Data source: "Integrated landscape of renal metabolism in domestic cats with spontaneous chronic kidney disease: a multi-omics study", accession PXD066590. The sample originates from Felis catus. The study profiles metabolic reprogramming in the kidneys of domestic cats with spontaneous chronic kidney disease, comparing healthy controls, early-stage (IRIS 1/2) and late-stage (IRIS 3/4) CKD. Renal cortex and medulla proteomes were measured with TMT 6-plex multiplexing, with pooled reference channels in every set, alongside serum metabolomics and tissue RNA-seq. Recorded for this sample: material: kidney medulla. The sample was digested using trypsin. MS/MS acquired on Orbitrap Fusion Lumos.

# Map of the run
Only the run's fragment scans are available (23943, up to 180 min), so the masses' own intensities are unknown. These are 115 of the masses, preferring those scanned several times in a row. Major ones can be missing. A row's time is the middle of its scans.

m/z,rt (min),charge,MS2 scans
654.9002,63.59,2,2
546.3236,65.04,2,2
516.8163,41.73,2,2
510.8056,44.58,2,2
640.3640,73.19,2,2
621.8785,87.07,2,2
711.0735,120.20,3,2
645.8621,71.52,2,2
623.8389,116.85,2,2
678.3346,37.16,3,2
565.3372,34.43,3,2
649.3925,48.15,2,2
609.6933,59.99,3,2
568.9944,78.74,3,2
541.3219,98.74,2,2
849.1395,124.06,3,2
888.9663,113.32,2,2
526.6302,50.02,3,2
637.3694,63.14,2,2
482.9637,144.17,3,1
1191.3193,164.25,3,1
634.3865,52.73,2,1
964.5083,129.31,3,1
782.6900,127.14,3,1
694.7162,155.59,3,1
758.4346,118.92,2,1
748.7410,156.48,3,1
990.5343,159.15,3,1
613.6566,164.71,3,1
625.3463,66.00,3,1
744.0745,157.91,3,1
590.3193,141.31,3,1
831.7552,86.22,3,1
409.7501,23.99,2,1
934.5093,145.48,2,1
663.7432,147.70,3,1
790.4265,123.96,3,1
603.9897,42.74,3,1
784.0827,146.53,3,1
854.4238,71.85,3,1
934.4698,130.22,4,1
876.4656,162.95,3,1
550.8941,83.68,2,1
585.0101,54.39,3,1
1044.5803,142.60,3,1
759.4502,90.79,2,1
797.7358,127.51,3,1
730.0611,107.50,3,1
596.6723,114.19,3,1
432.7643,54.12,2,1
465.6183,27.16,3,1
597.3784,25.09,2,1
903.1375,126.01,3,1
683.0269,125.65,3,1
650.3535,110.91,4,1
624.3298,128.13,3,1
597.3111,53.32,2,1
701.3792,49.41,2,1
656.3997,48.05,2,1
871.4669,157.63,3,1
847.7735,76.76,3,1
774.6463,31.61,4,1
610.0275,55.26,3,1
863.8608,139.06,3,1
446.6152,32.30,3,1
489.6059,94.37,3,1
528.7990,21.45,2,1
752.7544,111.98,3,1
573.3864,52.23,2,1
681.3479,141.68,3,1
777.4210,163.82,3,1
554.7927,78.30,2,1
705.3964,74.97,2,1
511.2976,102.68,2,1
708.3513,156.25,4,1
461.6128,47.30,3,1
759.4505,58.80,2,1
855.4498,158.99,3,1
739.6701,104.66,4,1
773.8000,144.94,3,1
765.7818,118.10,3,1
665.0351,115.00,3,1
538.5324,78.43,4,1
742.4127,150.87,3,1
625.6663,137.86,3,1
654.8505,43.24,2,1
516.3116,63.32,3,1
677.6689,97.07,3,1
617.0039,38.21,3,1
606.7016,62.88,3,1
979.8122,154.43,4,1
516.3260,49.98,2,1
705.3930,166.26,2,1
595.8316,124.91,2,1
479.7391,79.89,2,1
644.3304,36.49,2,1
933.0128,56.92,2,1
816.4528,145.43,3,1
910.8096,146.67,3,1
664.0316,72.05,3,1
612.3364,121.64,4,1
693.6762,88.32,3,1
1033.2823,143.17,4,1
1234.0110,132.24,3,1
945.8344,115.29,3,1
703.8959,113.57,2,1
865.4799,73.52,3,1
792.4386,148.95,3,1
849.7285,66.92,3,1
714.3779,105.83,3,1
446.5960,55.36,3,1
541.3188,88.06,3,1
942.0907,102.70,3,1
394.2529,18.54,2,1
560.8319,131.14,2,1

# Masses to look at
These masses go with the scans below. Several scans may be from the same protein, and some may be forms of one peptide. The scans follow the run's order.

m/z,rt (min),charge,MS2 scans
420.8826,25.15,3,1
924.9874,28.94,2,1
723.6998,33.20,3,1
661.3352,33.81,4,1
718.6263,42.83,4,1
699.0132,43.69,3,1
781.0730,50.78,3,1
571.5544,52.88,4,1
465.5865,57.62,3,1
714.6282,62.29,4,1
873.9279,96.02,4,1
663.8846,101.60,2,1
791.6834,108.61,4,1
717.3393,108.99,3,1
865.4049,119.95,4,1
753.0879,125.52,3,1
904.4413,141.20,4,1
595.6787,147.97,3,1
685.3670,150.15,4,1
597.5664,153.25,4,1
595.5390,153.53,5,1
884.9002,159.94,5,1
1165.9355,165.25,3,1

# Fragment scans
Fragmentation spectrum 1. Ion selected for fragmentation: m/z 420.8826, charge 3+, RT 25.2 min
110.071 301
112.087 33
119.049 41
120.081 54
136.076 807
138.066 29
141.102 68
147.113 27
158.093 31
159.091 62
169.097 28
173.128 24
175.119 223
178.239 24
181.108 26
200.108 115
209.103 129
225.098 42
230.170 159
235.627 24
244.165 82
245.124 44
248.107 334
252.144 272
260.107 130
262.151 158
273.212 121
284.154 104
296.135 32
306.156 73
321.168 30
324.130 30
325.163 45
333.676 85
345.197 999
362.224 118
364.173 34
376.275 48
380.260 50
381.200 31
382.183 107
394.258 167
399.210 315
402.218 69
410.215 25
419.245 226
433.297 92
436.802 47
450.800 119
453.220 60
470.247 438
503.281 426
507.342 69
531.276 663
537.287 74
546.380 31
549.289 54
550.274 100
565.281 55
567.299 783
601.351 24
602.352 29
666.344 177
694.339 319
Rank 1: [TMT6plex]-DWYPAHSR - secure, 99%
Ions assigned:
* 110.071 = Imm-H
* 112.087 = Imm-R-NH3
* 136.076 = Imm-Y
* 141.102 = int(PA-CO)
* 158.093 = y1-NH3
* 159.091 = Imm-W
* 169.097 = int(PA)
* 175.119 = y1
* 181.108 = int(AH-CO)
* 200.108 = y3²⁺
* 209.103 = int(AH)
* 225.098 = int(HS)
* 230.170 = intact tag
* 235.627 = y4²⁺
* 245.124 = y2-NH3
* 262.151 = y2
* 284.154 = y5²⁺
* 296.135 = int(AHS)
* 306.156 = int(PAH)
* 345.197 = b1
* 381.200 = y3-H2O
* 382.183 = y3-NH3
* 399.210 = y3
* 453.220 = y4-NH3
* 470.247 = y4
* 503.281 = a2
* 531.276 = b2
* 549.289 = y5-H2O
* 550.274 = y5-NH3
* 567.299 = y5
* 666.344 = a3
* 694.339 = b3

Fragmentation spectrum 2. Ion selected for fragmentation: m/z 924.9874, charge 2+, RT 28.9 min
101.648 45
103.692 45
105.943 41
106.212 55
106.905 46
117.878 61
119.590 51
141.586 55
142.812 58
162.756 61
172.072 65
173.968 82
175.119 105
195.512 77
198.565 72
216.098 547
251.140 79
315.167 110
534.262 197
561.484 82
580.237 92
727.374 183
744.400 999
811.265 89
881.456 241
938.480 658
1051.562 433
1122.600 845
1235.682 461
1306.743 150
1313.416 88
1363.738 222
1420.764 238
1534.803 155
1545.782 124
Rank 1: TNVNGGAIALGHPLGGSGTR - secure, 99%
Ions assigned:
* 172.072 = int(NG)
* 175.119 = y1
* 216.098 = b2
* 315.167 = b3
* 534.262 = y6
* 727.374 = b8
* 744.400 = y8
* 881.456 = y9
* 938.480 = y10
* 1051.562 = y11
* 1122.600 = y12
* 1235.682 = y13
* 1363.738 = y15
* 1420.764 = y16
* 1534.803 = y17

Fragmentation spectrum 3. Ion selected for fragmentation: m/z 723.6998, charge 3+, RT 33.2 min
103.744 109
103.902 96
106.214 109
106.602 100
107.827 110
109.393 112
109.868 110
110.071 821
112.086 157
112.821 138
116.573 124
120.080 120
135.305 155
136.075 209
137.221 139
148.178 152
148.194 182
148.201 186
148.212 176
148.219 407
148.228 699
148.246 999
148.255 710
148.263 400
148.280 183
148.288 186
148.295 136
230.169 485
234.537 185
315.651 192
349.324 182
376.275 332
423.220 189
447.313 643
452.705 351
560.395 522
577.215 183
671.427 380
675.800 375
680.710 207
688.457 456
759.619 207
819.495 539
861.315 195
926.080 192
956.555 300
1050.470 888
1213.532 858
Rank 1: [TMT6plex]-ETC[Carbamidomethyl]GSGTQYHMQLAK[TMT6plex] - secure, 99%
Ions assigned:
* 110.071 = Imm-H
* 136.075 = Imm-Y
* 230.169 = intact tag
* 376.275 = y1
* 447.313 = y2
* 560.395 = y3
* 671.427 = y4-NH3
* 675.800 = b10²⁺
* 688.457 = y4
* 819.495 = y5
* 956.555 = y6
* 1050.470 = b8
* 1213.532 = b9

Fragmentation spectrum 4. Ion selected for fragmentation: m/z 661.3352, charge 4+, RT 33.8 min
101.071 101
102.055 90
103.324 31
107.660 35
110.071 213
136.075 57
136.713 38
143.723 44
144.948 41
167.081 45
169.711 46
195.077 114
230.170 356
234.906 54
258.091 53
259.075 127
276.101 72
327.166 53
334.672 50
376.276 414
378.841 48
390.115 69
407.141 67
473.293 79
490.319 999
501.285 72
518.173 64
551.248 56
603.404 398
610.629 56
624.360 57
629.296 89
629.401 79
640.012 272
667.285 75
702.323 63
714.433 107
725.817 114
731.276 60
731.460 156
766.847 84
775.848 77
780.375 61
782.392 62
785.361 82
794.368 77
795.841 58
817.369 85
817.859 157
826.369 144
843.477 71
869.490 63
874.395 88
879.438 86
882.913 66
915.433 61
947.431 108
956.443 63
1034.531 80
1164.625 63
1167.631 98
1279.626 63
Rank 1: QM[Oxidation]MQVDEHARPQTTLEQLNK[TMT6plex] - probable, 90%
Ions assigned:
* 101.071 = a1
* 102.055 = Imm-E
* 110.071 = Imm-H
* 230.170 = intact tag
* 258.091 = b2-H2O
* 259.075 = b2-NH3
* 276.101 = b2
* 327.166 = int(PQT)
* 376.276 = y1
* 390.115 = b3-NH3
* 407.141 = b3
* 473.293 = y2-NH3
* 490.319 = y2
* 518.173 = b4-NH3
* 603.404 = y3
* 714.433 = y4-NH3
* 725.817 = b12-NH3²⁺
* 731.460 = y4
* 775.848 = b13-H2O²⁺
* 826.369 = b14-H2O²⁺
* 843.477 = y5-NH3
* 882.913 = b15-H2O²⁺
* 947.431 = b16-H2O²⁺
* 956.443 = b16²⁺

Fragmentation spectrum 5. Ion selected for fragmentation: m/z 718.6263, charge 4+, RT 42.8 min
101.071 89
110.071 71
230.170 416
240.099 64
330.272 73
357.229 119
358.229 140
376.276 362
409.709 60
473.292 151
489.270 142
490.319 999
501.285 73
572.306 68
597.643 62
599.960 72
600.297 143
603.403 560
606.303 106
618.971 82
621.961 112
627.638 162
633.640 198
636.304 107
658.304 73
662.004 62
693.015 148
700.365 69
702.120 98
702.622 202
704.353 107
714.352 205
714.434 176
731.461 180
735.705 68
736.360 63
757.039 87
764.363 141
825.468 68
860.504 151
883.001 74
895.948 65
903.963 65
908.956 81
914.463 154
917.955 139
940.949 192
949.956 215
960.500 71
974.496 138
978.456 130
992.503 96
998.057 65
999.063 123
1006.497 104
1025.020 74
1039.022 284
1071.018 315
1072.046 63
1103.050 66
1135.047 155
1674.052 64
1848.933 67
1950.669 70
Against scan 4, the neutral mass is about 229.16 Da heavier. Shared peaks include scan 4's y1, y2, y3 and y4. Moved by the same mass, divided by the ion's charge: that scan's b3 to 636.304, b16²⁺ to 1071.018.
Rank 1: [TMT6plex]-QMM[Oxidation]QVDEHARPQTTLEQLNK[TMT6plex] - probable, 95%
Ions assigned:
* 101.071 = Imm-Q
* 110.071 = Imm-H
* 230.170 = intact tag
* 358.229 = b1
* 376.276 = y1
* 473.292 = y2-NH3
* 489.270 = b2
* 490.319 = y2
* 572.306 = b3-CH4SO
* 599.960 = b13³⁺
* 600.297 = b13³⁺ iso1
* 603.403 = y3
* 633.640 = b14³⁺
* 636.304 = b3
* 658.304 = b9²⁺
* 700.365 = b4-CH4SO
* 702.622 = prec-CH4SO⁴⁺
* 714.352 = b16³⁺
* 714.434 = y4-NH3
* 731.461 = y4
* 736.360 = b10²⁺
* 757.039 = b17³⁺
* 764.363 = b4
* 860.504 = y5
* 883.001 = y13²⁺
* 914.463 = b6-CH4SO
* 940.949 = b14-H2O²⁺
* 949.956 = b14²⁺
* 978.456 = b6
* 1006.497 = b15²⁺
* 1071.018 = b16²⁺
* 1135.047 = b17²⁺

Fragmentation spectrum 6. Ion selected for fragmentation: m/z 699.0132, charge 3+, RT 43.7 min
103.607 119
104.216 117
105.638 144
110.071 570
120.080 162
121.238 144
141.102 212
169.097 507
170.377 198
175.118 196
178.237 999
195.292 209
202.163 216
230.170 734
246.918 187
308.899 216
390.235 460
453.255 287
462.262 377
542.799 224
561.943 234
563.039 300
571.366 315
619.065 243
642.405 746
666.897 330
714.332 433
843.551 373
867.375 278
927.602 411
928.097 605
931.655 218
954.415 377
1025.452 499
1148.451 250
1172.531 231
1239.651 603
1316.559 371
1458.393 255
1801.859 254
Rank 1: [TMT6plex]-LVEAHGSFASATC[Carbamidomethyl]TVC[Carbamidomethyl]R - secure, 99%
Ions assigned:
* 110.071 = Imm-H
* 120.080 = Imm-F
* 175.118 = y1
* 230.170 = intact tag
* 390.235 = b5²⁺
* 453.255 = b7-H2O²⁺
* 462.262 = b7²⁺
* 571.366 = b3
* 642.405 = b4
* 867.375 = y7
* 954.415 = y8
* 1025.452 = y9
* 1172.531 = y10
* 1316.559 = y12

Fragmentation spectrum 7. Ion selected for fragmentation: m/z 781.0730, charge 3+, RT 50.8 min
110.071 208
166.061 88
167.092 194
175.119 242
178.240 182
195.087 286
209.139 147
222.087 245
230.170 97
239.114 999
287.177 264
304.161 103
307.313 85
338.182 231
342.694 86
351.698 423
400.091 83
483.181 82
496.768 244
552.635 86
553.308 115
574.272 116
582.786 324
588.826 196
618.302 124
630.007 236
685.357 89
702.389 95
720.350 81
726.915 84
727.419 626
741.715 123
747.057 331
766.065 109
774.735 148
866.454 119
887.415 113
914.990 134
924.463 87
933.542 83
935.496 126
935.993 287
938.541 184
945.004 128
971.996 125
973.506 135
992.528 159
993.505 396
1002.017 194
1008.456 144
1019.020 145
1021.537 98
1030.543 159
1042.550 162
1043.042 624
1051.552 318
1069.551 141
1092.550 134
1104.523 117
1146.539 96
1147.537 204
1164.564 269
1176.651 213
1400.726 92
Rank 1: no reliable match

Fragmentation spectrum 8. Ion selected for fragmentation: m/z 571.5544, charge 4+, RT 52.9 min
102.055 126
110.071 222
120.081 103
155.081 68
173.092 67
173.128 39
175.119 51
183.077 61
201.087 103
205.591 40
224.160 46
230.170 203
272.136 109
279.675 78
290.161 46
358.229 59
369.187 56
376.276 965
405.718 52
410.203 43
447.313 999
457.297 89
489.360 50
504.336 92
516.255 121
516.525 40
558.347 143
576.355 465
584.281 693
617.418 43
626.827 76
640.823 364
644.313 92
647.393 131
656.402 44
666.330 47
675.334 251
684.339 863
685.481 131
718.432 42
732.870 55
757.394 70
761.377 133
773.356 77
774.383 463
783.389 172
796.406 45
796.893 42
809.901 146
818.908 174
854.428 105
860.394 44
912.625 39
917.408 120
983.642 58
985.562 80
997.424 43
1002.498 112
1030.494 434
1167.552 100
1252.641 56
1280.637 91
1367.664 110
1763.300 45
Rank 1: RDPFQESGLHLSPTAAEAK[TMT6plex] - secure, 99%
Ions assigned:
* 102.055 = Imm-E
* 110.071 = Imm-H
* 120.081 = Imm-F
* 155.081 = int(TA-H2O)
* 173.092 = int(TA)
* 183.077 = int(AE-H2O)
* 201.087 = int(AE)
* 224.160 = y2²⁺
* 230.170 = intact tag
* 272.136 = b2
* 279.675 = y3-H2O²⁺
* 369.187 = b3
* 376.276 = y1
* 447.313 = y2
* 516.255 = b4
* 558.347 = y3-H2O
* 576.355 = y3
* 584.281 = b10²⁺
* 640.823 = b11²⁺
* 644.313 = b5
* 647.393 = y4
* 675.334 = b12-H2O²⁺
* 684.339 = b12²⁺
* 718.432 = y5
* 732.870 = b13²⁺
* 773.356 = b6
* 774.383 = b14-H2O²⁺
* 783.389 = b14²⁺
* 809.901 = b15-H2O²⁺
* 818.908 = b15²⁺
* 854.428 = b16²⁺
* 860.394 = b7
* 917.408 = b8
* 1002.498 = a9
* 1030.494 = b9
* 1167.552 = b10
* 1252.641 = a11
* 1280.637 = b11
* 1367.664 = b12

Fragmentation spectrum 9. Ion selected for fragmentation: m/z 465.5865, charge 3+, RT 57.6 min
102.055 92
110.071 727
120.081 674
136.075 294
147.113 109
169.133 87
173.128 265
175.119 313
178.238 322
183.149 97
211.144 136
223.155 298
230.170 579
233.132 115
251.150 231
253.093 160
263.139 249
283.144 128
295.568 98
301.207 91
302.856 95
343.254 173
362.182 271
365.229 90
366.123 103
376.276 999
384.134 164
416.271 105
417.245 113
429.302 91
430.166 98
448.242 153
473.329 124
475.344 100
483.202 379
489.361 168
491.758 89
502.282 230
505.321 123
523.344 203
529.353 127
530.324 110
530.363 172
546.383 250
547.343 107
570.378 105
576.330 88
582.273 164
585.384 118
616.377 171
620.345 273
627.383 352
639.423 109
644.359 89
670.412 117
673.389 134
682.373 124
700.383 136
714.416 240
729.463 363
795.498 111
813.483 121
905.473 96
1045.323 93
Rank 1: HDMVVVSPILER - secure, 99%
Ions assigned:
* 102.055 = Imm-E
* 110.071 = Imm-H
* 175.119 = y1
* 253.093 = b2
* 366.123 = b3-H2O
* 384.134 = b3
* 417.245 = y3
* 483.202 = b4
* 582.273 = b5
* 620.345 = y11-H2O²⁺
* 627.383 = y5
* 714.416 = y6
* 813.483 = y7

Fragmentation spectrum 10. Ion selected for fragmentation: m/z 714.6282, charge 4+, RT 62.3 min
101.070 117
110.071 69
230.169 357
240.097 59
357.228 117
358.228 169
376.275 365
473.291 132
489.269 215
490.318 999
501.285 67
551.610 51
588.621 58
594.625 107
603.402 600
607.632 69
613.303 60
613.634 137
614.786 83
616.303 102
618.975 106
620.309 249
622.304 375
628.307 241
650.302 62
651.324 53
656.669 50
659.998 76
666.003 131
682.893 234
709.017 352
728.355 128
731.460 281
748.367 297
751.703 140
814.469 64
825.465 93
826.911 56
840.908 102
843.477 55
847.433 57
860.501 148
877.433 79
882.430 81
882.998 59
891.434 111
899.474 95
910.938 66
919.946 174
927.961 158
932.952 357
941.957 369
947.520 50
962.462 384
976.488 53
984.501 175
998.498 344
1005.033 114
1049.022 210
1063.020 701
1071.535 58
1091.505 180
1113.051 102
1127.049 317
Compared with scan 5, this peptide measures about 15.99 Da lighter. The peaks in common include scan 5's b1, b2, y1, y2, y3, y4, y5 and y13²⁺. Moved by the same mass, divided by the ion's charge: that scan's b3 to 620.309, b4 to 748.367, b6 to 962.462, b9²⁺ to 650.302, b10²⁺ to 728.355.
Rank 1: [TMT6plex]-QMMQVDEHARPQTTLEQLNK[TMT6plex] - secure, 99%
Ions assigned:
* 101.070 = Imm-Q
* 110.071 = Imm-H
* 230.169 = intact tag
* 358.228 = b1
* 376.275 = y1
* 473.291 = y2-NH3
* 489.269 = b2
* 490.318 = y2
* 594.625 = b13³⁺
* 603.402 = y3
* 614.786 = b8²⁺
* 620.309 = b3
* 628.307 = b14³⁺
* 650.302 = b9²⁺
* 666.003 = b15³⁺
* 709.017 = b16³⁺
* 728.355 = b10²⁺
* 731.460 = y4
* 748.367 = b4
* 751.703 = b17³⁺
* 814.469 = y12²⁺
* 840.908 = b12²⁺
* 843.477 = y5-NH3
* 847.433 = b5
* 860.501 = y5
* 882.430 = b13-H2O²⁺
* 882.998 = y13²⁺
* 891.434 = b13²⁺
* 932.952 = b14-H2O²⁺
* 941.957 = b14²⁺
* 947.520 = y14²⁺
* 962.462 = b6
* 998.498 = b15²⁺
* 1005.033 = y15²⁺
* 1063.020 = b16²⁺
* 1091.505 = b7
* 1127.049 = b17²⁺

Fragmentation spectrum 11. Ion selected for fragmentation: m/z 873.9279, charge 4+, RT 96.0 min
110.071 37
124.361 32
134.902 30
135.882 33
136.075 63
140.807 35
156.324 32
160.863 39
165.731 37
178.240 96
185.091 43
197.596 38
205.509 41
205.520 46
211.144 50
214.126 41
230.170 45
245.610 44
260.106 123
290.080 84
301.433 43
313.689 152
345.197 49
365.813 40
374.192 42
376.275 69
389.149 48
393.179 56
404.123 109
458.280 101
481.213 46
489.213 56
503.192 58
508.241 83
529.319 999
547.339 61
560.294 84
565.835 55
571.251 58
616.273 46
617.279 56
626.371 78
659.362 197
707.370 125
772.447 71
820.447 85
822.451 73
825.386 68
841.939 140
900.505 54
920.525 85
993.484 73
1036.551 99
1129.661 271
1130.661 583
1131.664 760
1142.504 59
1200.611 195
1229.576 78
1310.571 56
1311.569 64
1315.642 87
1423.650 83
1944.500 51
Rank 1: [TMT6plex]-DLAPPPSEPSESFQEHTVDGENQIVFTHR - probable, 90%
Ions assigned:
* 110.071 = Imm-H
* 230.170 = intact tag
* 345.197 = b1
* 458.280 = b2
* 508.241 = int(PPPSE)
* 529.319 = b3
* 560.294 = y4
* 626.371 = b4
* 659.362 = y5
* 772.447 = y6
* 900.505 = y7
* 1036.551 = b8
* 1200.611 = y10
* 1315.642 = y11

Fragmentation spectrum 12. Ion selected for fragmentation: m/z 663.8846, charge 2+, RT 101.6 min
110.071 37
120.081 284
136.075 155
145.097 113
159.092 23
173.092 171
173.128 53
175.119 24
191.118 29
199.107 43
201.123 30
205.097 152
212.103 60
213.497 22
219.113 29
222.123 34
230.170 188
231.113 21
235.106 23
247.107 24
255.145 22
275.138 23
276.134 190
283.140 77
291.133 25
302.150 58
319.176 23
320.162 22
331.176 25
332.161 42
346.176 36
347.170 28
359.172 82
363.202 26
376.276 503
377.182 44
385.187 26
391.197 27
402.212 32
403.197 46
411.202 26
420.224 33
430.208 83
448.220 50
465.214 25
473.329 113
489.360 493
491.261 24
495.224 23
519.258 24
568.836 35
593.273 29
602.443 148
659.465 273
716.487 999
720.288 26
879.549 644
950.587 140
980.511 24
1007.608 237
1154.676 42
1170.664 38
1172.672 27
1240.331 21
Rank 1: TAFGAYGGLLK[TMT6plex] - secure, 99%
Ions assigned:
* 120.081 = Imm-F
* 136.075 = Imm-Y
* 145.097 = a2
* 173.092 = b2
* 191.118 = int(AF-CO)
* 205.097 = int(FG)
* 219.113 = int(AF)
* 230.170 = intact tag
* 235.106 = int(AY)
* 276.134 = int(AFG)
* 302.150 = b3-H2O
* 320.162 = b3
* 347.170 = int(AFGA)
* 359.172 = b4-H2O
* 376.276 = y1
* 377.182 = b4
* 391.197 = int(YGGL)
* 420.224 = a5
* 430.208 = b5-H2O
* 448.220 = b5
* 489.360 = y2
* 593.273 = b6-H2O
* 602.443 = y3
* 659.465 = y4
* 716.487 = y5
* 879.549 = y6
* 950.587 = y7
* 1007.608 = y8
* 1154.676 = y9

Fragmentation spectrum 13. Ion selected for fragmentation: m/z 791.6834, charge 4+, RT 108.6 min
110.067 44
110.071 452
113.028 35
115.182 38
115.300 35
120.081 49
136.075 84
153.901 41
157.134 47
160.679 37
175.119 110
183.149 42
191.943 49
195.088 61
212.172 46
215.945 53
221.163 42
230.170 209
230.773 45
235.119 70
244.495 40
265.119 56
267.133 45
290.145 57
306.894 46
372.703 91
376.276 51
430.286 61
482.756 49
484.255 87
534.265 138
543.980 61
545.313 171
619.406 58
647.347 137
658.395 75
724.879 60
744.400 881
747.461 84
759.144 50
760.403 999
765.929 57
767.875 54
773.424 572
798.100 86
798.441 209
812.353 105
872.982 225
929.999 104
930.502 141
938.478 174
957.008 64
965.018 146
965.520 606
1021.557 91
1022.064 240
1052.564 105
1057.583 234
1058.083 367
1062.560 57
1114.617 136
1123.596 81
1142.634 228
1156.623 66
Rank 1: [TMT6plex]-SLDLDPSK[TMT6plex]TNVN[Deamidated]GGAIALGHPLGGSGTR - uncertain, 45%; or [TMT6plex]-SLDLDPSK[TMT6plex]TN[Deamidated]VNGGAIALGHPLGGSGTR - uncertain, 40%
Ions assigned (top candidate):
* 110.071 = Imm-H
* 175.119 = y1
* 230.170 = intact tag
* 372.703 = y8²⁺
* 430.286 = b2
* 534.265 = y6
* 545.313 = b3
* 647.347 = y7
* 658.395 = b4
* 744.400 = y8
* 773.424 = b5
* 938.478 = y10
* 965.018 = b15²⁺
* 1021.557 = b16²⁺

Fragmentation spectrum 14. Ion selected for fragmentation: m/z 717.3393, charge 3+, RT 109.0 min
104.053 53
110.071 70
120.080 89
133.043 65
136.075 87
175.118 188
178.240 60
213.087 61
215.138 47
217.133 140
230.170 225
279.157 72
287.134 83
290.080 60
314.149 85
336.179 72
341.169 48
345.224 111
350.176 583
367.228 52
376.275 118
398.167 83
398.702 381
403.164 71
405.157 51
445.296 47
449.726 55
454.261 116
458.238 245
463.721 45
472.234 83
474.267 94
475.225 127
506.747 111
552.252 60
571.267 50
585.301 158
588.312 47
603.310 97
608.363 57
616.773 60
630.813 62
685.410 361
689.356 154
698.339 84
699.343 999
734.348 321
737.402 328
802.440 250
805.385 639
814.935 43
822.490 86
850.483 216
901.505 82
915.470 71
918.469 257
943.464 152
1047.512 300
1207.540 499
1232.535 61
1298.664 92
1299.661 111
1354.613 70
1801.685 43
Rank 1: [TMT6plex]-HSMNPFC[Carbamidomethyl]EIAMEEAVR - secure, 99%
Ions assigned:
* 104.053 = Imm-M
* 110.071 = Imm-H
* 120.080 = Imm-F
* 133.043 = Imm-C(cam)
* 175.118 = y1
* 230.170 = intact tag
* 290.080 = int(C[Carbamidomethyl]E)
* 341.169 = b4-H2O²⁺
* 345.224 = y3
* 350.176 = b4²⁺
* 367.228 = b1
* 398.702 = b5²⁺
* 403.164 = int(C[Carbamidomethyl]EI)
* 405.157 = int(PFC[Carbamidomethyl])
* 454.261 = b2
* 463.721 = b6-NH3²⁺
* 472.234 = b6²⁺
* 474.267 = y4
* 552.252 = b7²⁺
* 585.301 = b3
* 603.310 = y5
* 616.773 = b8²⁺
* 699.343 = b4
* 734.348 = y6
* 805.385 = y7
* 915.470 = a6
* 918.469 = y8
* 943.464 = b6
* 1047.512 = y9
* 1207.540 = y10
* 1232.535 = b8
* 1354.613 = y11

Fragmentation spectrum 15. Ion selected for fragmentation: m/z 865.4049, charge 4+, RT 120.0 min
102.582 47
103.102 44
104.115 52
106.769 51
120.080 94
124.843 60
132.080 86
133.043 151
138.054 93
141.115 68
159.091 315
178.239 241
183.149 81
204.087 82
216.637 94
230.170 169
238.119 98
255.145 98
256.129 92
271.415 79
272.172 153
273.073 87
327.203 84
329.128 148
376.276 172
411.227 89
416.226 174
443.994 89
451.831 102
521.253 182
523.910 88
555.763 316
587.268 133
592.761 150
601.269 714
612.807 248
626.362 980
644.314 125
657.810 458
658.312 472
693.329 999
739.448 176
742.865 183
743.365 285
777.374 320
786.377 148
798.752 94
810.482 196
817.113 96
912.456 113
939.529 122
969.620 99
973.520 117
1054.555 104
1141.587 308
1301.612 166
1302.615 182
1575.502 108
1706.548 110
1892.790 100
Rank 1: [TMT6plex]-GIHSC[Carbamidomethyl]QEC[Carbamidomethyl]LAVSPAC[Carbamidomethyl]AWC[Carbamidomethyl]SDEALPLGSPR at M+1 - secure, 99%
Ions assigned:
* 133.043 = Imm-C(cam)
* 159.091 = Imm-W
* 230.170 = intact tag
* 238.119 = int(SPA-H2O)
* 255.145 = y2-NH3
* 256.129 = int(SPA)
* 272.172 = y2
* 329.128 = int(PAC[Carbamidomethyl])
* 411.227 = int(EALP)
* 416.226 = y4
* 521.253 = b7²⁺
* 592.761 = b8-NH3²⁺
* 601.269 = b8²⁺
* 626.362 = y6
* 657.810 = b9²⁺
* 658.312 = b9²⁺ iso1
* 693.329 = b10²⁺
* 739.448 = y7
* 742.865 = b11²⁺
* 743.365 = b11²⁺ iso1
* 777.374 = b12-H2O²⁺
* 786.377 = b12²⁺
* 810.482 = y8
* 912.456 = b6
* 939.529 = y9
* 1054.555 = y10
* 1141.587 = y11
* 1301.612 = y12
* 1302.615 = y12 iso1

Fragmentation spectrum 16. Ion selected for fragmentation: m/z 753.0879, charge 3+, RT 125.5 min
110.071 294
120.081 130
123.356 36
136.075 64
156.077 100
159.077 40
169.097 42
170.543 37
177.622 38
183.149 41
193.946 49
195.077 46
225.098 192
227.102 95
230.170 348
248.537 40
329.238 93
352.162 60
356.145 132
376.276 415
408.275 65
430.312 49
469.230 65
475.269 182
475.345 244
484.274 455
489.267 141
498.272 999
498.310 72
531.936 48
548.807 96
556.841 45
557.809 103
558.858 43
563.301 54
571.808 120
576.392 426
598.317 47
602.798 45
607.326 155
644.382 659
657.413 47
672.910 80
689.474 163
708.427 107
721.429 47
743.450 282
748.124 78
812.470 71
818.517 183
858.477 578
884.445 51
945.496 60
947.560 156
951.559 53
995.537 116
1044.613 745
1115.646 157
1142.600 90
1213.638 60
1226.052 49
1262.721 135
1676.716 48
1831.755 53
Rank 1: [TMT6plex]-VSLDVN[Deamidated]HFAPEELTVK[TMT6plex] - secure, 99%
Ions assigned:
* 110.071 = Imm-H
* 120.081 = Imm-F
* 169.097 = int(AP)
* 227.102 = int(PE)
* 230.170 = intact tag
* 329.238 = b1
* 352.162 = int(VN[Deamidated]H)
* 356.145 = int(PEE)
* 376.276 = y1
* 469.230 = int(PEEL)
* 475.345 = y2
* 489.267 = b7-H2O²⁺
* 498.272 = b7²⁺
* 571.808 = b8²⁺
* 576.392 = y3
* 598.317 = b9-H2O²⁺
* 607.326 = b9²⁺
* 644.382 = b4
* 689.474 = y4
* 743.450 = b5
* 818.517 = y5
* 858.477 = b6
* 947.560 = y6
* 995.537 = b7
* 1044.613 = y7
* 1115.646 = y8
* 1142.600 = b8
* 1213.638 = b9
* 1262.721 = y9

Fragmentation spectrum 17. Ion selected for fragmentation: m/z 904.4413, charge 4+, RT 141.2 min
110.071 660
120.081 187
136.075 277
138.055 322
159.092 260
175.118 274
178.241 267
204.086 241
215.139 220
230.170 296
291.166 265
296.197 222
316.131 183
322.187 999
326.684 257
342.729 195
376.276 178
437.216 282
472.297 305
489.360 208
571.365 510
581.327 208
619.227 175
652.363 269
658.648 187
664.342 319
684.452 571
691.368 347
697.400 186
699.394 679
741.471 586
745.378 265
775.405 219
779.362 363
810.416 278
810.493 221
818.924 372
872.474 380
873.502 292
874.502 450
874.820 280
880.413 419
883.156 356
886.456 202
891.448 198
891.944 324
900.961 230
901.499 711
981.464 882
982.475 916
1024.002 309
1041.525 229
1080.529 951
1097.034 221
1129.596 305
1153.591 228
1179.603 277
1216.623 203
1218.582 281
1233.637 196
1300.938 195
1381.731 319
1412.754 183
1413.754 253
Rank 1: [TMT6plex]-LEVLGC[Carbamidomethyl]PMSPVHSYYTQNEVVTTDNLDFR at M+1 - probable, 90%
Ions assigned:
* 110.071 = Imm-H
* 120.081 = Imm-F
* 136.075 = Imm-Y
* 175.118 = y1
* 230.170 = intact tag
* 316.131 = int(PMS)
* 322.187 = y2
* 437.216 = y3
* 472.297 = b2
* 571.365 = b3
* 664.342 = y5
* 684.452 = b4
* 741.471 = b5
* 775.405 = b12²⁺
* 779.362 = y6
* 818.924 = b13²⁺
* 873.502 = a6
* 874.502 = a6 iso1
* 880.413 = y7
* 891.448 = b14-H2O²⁺
* 891.944 = b14-H2O²⁺ iso1
* 901.499 = b6
* 981.464 = y8
* 982.475 = y8 iso1
* 1080.529 = y9
* 1129.596 = b8
* 1179.603 = y10
* 1216.623 = b9
* 1412.754 = b11
* 1413.754 = b11 iso1

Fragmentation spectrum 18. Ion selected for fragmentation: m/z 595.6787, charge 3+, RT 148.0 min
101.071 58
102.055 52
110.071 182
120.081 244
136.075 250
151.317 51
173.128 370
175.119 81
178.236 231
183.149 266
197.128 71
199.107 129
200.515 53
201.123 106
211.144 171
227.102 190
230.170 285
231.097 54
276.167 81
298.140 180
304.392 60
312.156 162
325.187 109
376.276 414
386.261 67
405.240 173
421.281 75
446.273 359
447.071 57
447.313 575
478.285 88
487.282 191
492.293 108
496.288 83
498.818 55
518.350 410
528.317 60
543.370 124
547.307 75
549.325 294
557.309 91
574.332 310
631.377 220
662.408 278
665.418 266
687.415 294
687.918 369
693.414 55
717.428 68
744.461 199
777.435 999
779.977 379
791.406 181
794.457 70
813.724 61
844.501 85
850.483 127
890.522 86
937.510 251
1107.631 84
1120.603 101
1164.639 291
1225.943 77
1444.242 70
Rank 1: [TMT6plex]-FTAIDLTEFAAK[TMT6plex] - secure, 99%
Ions assigned:
* 102.055 = Imm-E
* 120.081 = Imm-F
* 230.170 = intact tag
* 376.276 = y1
* 447.313 = y2
* 478.285 = b2
* 496.288 = y7-NH3²⁺
* 518.350 = y3
* 549.325 = b3
* 662.408 = b4
* 665.418 = y4
* 777.435 = b5
* 794.457 = y5
* 890.522 = b6
* 1120.603 = b8

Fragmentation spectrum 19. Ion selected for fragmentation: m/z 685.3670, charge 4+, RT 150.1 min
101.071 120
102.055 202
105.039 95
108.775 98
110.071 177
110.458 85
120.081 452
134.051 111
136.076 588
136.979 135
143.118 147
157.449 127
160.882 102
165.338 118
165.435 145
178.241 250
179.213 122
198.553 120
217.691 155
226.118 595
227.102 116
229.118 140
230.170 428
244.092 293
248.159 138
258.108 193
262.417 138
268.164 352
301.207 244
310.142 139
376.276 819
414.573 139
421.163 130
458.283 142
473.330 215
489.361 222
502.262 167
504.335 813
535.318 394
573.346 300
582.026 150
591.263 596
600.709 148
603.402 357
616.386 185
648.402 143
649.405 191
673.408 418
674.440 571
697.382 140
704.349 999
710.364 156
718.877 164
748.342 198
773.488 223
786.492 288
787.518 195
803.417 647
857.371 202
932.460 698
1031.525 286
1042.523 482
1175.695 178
Rank 1: [TMT6plex]-DMDLVEVNEAFAPQYLAVQK[TMT6plex] - secure, 99%
Ions assigned:
* 101.071 = Imm-Q
* 102.055 = Imm-E
* 120.081 = Imm-F
* 136.076 = Imm-Y
* 226.118 = int(PQ)
* 229.118 = int(DL)
* 230.170 = intact tag
* 244.092 = int(NE)
* 376.276 = y1
* 502.262 = int(PQYL)
* 504.335 = y2
* 591.263 = b3
* 603.402 = y3
* 674.440 = y4
* 704.349 = b4
* 787.518 = y5
* 803.417 = b5
* 932.460 = b6
* 1031.525 = b7
* 1175.695 = y8

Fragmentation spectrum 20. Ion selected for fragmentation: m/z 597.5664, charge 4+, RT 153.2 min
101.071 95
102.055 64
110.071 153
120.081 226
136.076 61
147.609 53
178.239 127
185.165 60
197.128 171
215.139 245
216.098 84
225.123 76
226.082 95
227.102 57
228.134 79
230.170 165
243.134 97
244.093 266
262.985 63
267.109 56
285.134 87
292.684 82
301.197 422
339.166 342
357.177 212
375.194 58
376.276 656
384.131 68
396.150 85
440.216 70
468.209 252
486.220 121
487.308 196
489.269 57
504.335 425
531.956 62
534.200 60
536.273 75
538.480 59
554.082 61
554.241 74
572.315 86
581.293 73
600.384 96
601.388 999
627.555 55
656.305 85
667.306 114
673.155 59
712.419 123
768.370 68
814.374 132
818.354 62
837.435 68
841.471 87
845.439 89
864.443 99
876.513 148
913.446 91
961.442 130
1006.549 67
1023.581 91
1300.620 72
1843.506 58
Rank 1: ELNELVSAIEEHFFQPQK[TMT6plex] - secure, 99%
Ions assigned:
* 101.071 = Imm-Q
* 102.055 = a1
* 110.071 = Imm-H
* 120.081 = Imm-F
* 215.139 = a2
* 216.098 = int(NE-CO)
* 225.123 = b2-H2O
* 226.082 = int(NE-H2O)
* 228.134 = int(LN)
* 230.170 = intact tag
* 243.134 = b2
* 244.093 = int(NE)
* 267.109 = int(EH)
* 285.134 = int(HF)
* 292.684 = y3-NH3²⁺
* 301.197 = y3²⁺
* 339.166 = b3-H2O
* 357.177 = b3
* 376.276 = y1
* 396.150 = int(EEH)
* 468.209 = b4-H2O
* 486.220 = b4
* 487.308 = y2-NH3
* 504.335 = y2
* 572.315 = y7-NH3²⁺
* 581.293 = b5-H2O
* 601.388 = y3
* 712.419 = y4-NH3
* 768.370 = b7-NH3
* 845.439 = y12²⁺
* 876.513 = y5
* 1006.549 = y6-NH3
* 1023.581 = y6

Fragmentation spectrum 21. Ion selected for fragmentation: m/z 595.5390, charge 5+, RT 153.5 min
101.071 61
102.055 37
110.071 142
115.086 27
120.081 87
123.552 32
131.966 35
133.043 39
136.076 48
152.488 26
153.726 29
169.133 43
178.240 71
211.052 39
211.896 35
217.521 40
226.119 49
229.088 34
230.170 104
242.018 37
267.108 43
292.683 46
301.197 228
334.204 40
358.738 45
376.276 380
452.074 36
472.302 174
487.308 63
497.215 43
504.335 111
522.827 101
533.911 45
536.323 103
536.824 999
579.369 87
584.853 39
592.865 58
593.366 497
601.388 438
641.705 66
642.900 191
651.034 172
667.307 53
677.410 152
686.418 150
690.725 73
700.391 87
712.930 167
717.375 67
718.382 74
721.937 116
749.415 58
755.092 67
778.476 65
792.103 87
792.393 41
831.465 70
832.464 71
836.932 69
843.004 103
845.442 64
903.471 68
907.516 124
Relative to scan 20, this peptide measures about 586.42 Da heavier. Recurring here: that scan's y1, y2, y3, y3²⁺ and y12²⁺.
Rank 1: [TMT6plex]-K[TMT6plex]ELNELVSAIEEHFFQPQK[TMT6plex] - secure, 99%
Ions assigned:
* 101.071 = Imm-Q
* 102.055 = Imm-E
* 110.071 = Imm-H
* 120.081 = Imm-F
* 226.119 = int(QP)
* 230.170 = intact tag
* 267.108 = int(EH)
* 292.683 = y3-NH3²⁺
* 301.197 = y3²⁺
* 358.738 = b2²⁺
* 376.276 = y1
* 472.302 = b4²⁺
* 487.308 = y2-NH3
* 504.335 = y2
* 536.824 = b5²⁺
* 584.853 = b6-NH3²⁺
* 593.366 = b6²⁺
* 601.388 = y3
* 642.900 = b7²⁺
* 651.034 = b13³⁺
* 677.410 = b8-H2O²⁺
* 686.418 = b8²⁺
* 712.930 = b9-H2O²⁺
* 721.937 = b9²⁺
* 778.476 = b10²⁺
* 836.932 = y12-NH3²⁺
* 843.004 = b11²⁺
* 845.442 = y12²⁺
* 907.516 = b12²⁺

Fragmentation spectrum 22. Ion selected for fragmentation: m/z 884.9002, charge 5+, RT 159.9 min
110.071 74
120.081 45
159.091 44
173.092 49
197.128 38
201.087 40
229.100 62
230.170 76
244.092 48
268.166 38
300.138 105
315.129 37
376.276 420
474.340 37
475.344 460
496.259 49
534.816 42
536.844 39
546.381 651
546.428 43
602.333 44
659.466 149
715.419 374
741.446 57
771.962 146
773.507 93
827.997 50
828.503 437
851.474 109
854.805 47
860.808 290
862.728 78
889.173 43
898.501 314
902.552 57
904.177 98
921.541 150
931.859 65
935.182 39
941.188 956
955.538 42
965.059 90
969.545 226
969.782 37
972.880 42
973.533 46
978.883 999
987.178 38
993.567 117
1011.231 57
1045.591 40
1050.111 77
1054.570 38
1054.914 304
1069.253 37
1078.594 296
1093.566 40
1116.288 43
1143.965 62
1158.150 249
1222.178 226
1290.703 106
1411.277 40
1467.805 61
Rank 1: [TMT6plex]-LGSDLK[TMT6plex]LEDILWSGLTDQHIQLPMAITAENLAVK[TMT6plex] - secure, 99%
Ions assigned:
* 110.071 = Imm-H
* 159.091 = Imm-W
* 173.092 = int(TA)
* 201.087 = int(AE)
* 229.100 = int(PM)
* 230.170 = intact tag
* 244.092 = int(DQ)
* 300.138 = int(PMA)
* 315.129 = int(AEN)
* 376.276 = y1
* 475.344 = y2
* 536.844 = b6²⁺
* 546.381 = y3
* 602.333 = b4
* 659.466 = y4
* 715.419 = b5
* 771.962 = b10²⁺
* 773.507 = y5
* 828.503 = b11²⁺
* 860.808 = b19³⁺
* 898.501 = b20³⁺
* 902.552 = y6
* 921.541 = b12²⁺
* 941.188 = b21³⁺
* 965.059 = b13²⁺
* 978.883 = b22³⁺
* 993.567 = b14²⁺
* 1011.231 = b23³⁺
* 1050.111 = b15²⁺
* 1054.914 = b24³⁺
* 1078.594 = b25³⁺
* 1116.288 = b26³⁺
* 1158.150 = b17²⁺
* 1222.178 = b18²⁺
* 1290.703 = b19²⁺
* 1411.277 = b21²⁺

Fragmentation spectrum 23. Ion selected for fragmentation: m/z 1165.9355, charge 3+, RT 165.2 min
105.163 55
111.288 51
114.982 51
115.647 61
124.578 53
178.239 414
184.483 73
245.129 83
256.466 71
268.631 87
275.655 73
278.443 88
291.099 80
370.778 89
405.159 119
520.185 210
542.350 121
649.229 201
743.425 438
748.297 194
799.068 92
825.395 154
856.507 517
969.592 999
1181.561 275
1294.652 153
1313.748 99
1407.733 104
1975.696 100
Rank 1: [TMT6plex]-ALQSNILPFC[Carbamidomethyl]DEVMQLLLENLGNENVHR - probable, 90%
Ions assigned:
* 245.129 = int(PF)
* 405.159 = int(PFC[Carbamidomethyl])
* 520.185 = int(PFC[Carbamidomethyl]D)
* 542.350 = b3
* 649.229 = int(PFC[Carbamidomethyl]DE)
* 743.425 = b5
* 748.297 = int(PFC[Carbamidomethyl]DEV)
* 825.395 = y7
* 856.507 = b6
* 969.592 = b7
* 1181.561 = y10
* 1294.652 = y11
* 1407.733 = y12

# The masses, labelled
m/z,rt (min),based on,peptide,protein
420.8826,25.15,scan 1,[TMT6plex]-DWYPAHSR,HSPB1
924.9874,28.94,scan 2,TNVNGGAIALGHPLGGSGTR,ACAA2
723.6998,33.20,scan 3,[TMT6plex]-ETC[Carbamidomethyl]GSGTQYHMQLAK[TMT6plex],VPS36
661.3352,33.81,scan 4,QM[Oxidation]MQVDEHARPQTTLEQLNK[TMT6plex],ACAA2
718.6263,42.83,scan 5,[TMT6plex]-QMM[Oxidation]QVDEHARPQTTLEQLNK[TMT6plex],ACAA2
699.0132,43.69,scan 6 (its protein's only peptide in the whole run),[TMT6plex]-LVEAHGSFASATC[Carbamidomethyl]TVC[Carbamidomethyl]R,SIRT3 (rests on one peptide)
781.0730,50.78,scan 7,no label,-
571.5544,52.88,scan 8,RDPFQESGLHLSPTAAEAK[TMT6plex],NHERF2
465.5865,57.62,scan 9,HDMVVVSPILER,UPB1
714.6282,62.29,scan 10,[TMT6plex]-QMMQVDEHARPQTTLEQLNK[TMT6plex],ACAA2
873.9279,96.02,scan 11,[TMT6plex]-DLAPPPSEPSESFQEHTVDGENQIVFTHR,TNC
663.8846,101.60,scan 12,TAFGAYGGLLK[TMT6plex],ACAA2
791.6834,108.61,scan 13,[TMT6plex]-SLDLDPSK[TMT6plex]TNVN[Deamidated]GGAIALGHPLGGSGTR (site uncertain),ACAA2
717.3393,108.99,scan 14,[TMT6plex]-HSMNPFC[Carbamidomethyl]EIAMEEAVR,Etfb
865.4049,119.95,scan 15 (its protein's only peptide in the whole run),[TMT6plex]-GIHSC[Carbamidomethyl]QEC[Carbamidomethyl]LAVSPAC[Carbamidomethyl]AWC[Carbamidomethyl]SDEALPLGSPR at M+1,Integrin beta (A0ABI7XGG0) (rests on one peptide)
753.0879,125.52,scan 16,[TMT6plex]-VSLDVN[Deamidated]HFAPEELTVK[TMT6plex],HSPB1
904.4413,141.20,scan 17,[TMT6plex]-LEVLGC[Carbamidomethyl]PMSPVHSYYTQNEVVTTDNLDFR at M+1,AEBP1
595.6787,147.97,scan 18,[TMT6plex]-FTAIDLTEFAAK[TMT6plex],ACAA2
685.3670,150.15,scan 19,[TMT6plex]-DMDLVEVNEAFAPQYLAVQK[TMT6plex],ACAA2
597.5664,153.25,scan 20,ELNELVSAIEEHFFQPQK[TMT6plex],PGM2
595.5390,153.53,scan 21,[TMT6plex]-K[TMT6plex]ELNELVSAIEEHFFQPQK[TMT6plex],PGM2
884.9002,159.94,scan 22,[TMT6plex]-LGSDLK[TMT6plex]LEDILWSGLTDQHIQLPMAITAENLAVK[TMT6plex],ACAA2
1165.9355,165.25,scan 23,[TMT6plex]-ALQSNILPFC[Carbamidomethyl]DEVMQLLLENLGNENVHR,KPNB1

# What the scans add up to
- Scans 1 and 16: 2 peptides of Heat shock protein beta-1 (HSPB1, M3WWP2). These scans cover residues 21-28 and 97-112 of its 205 residues.
- Scans 2, 4, 5, 10, 12, 13, 18, 19 and 22: 7 peptides of Acetyl-CoA acyltransferase 2 (ACAA2, A0ABI7Y556). These scans cover residues 15-25, 27-38, 138-171, 215-234 and 313-360 of its 397 residues.
- Scans 20 and 21: 2 peptides of Phosphoglucomutase 2 (PGM2, A0ABI7YVM4). These scans cover residues 586-604 of its 612 residues.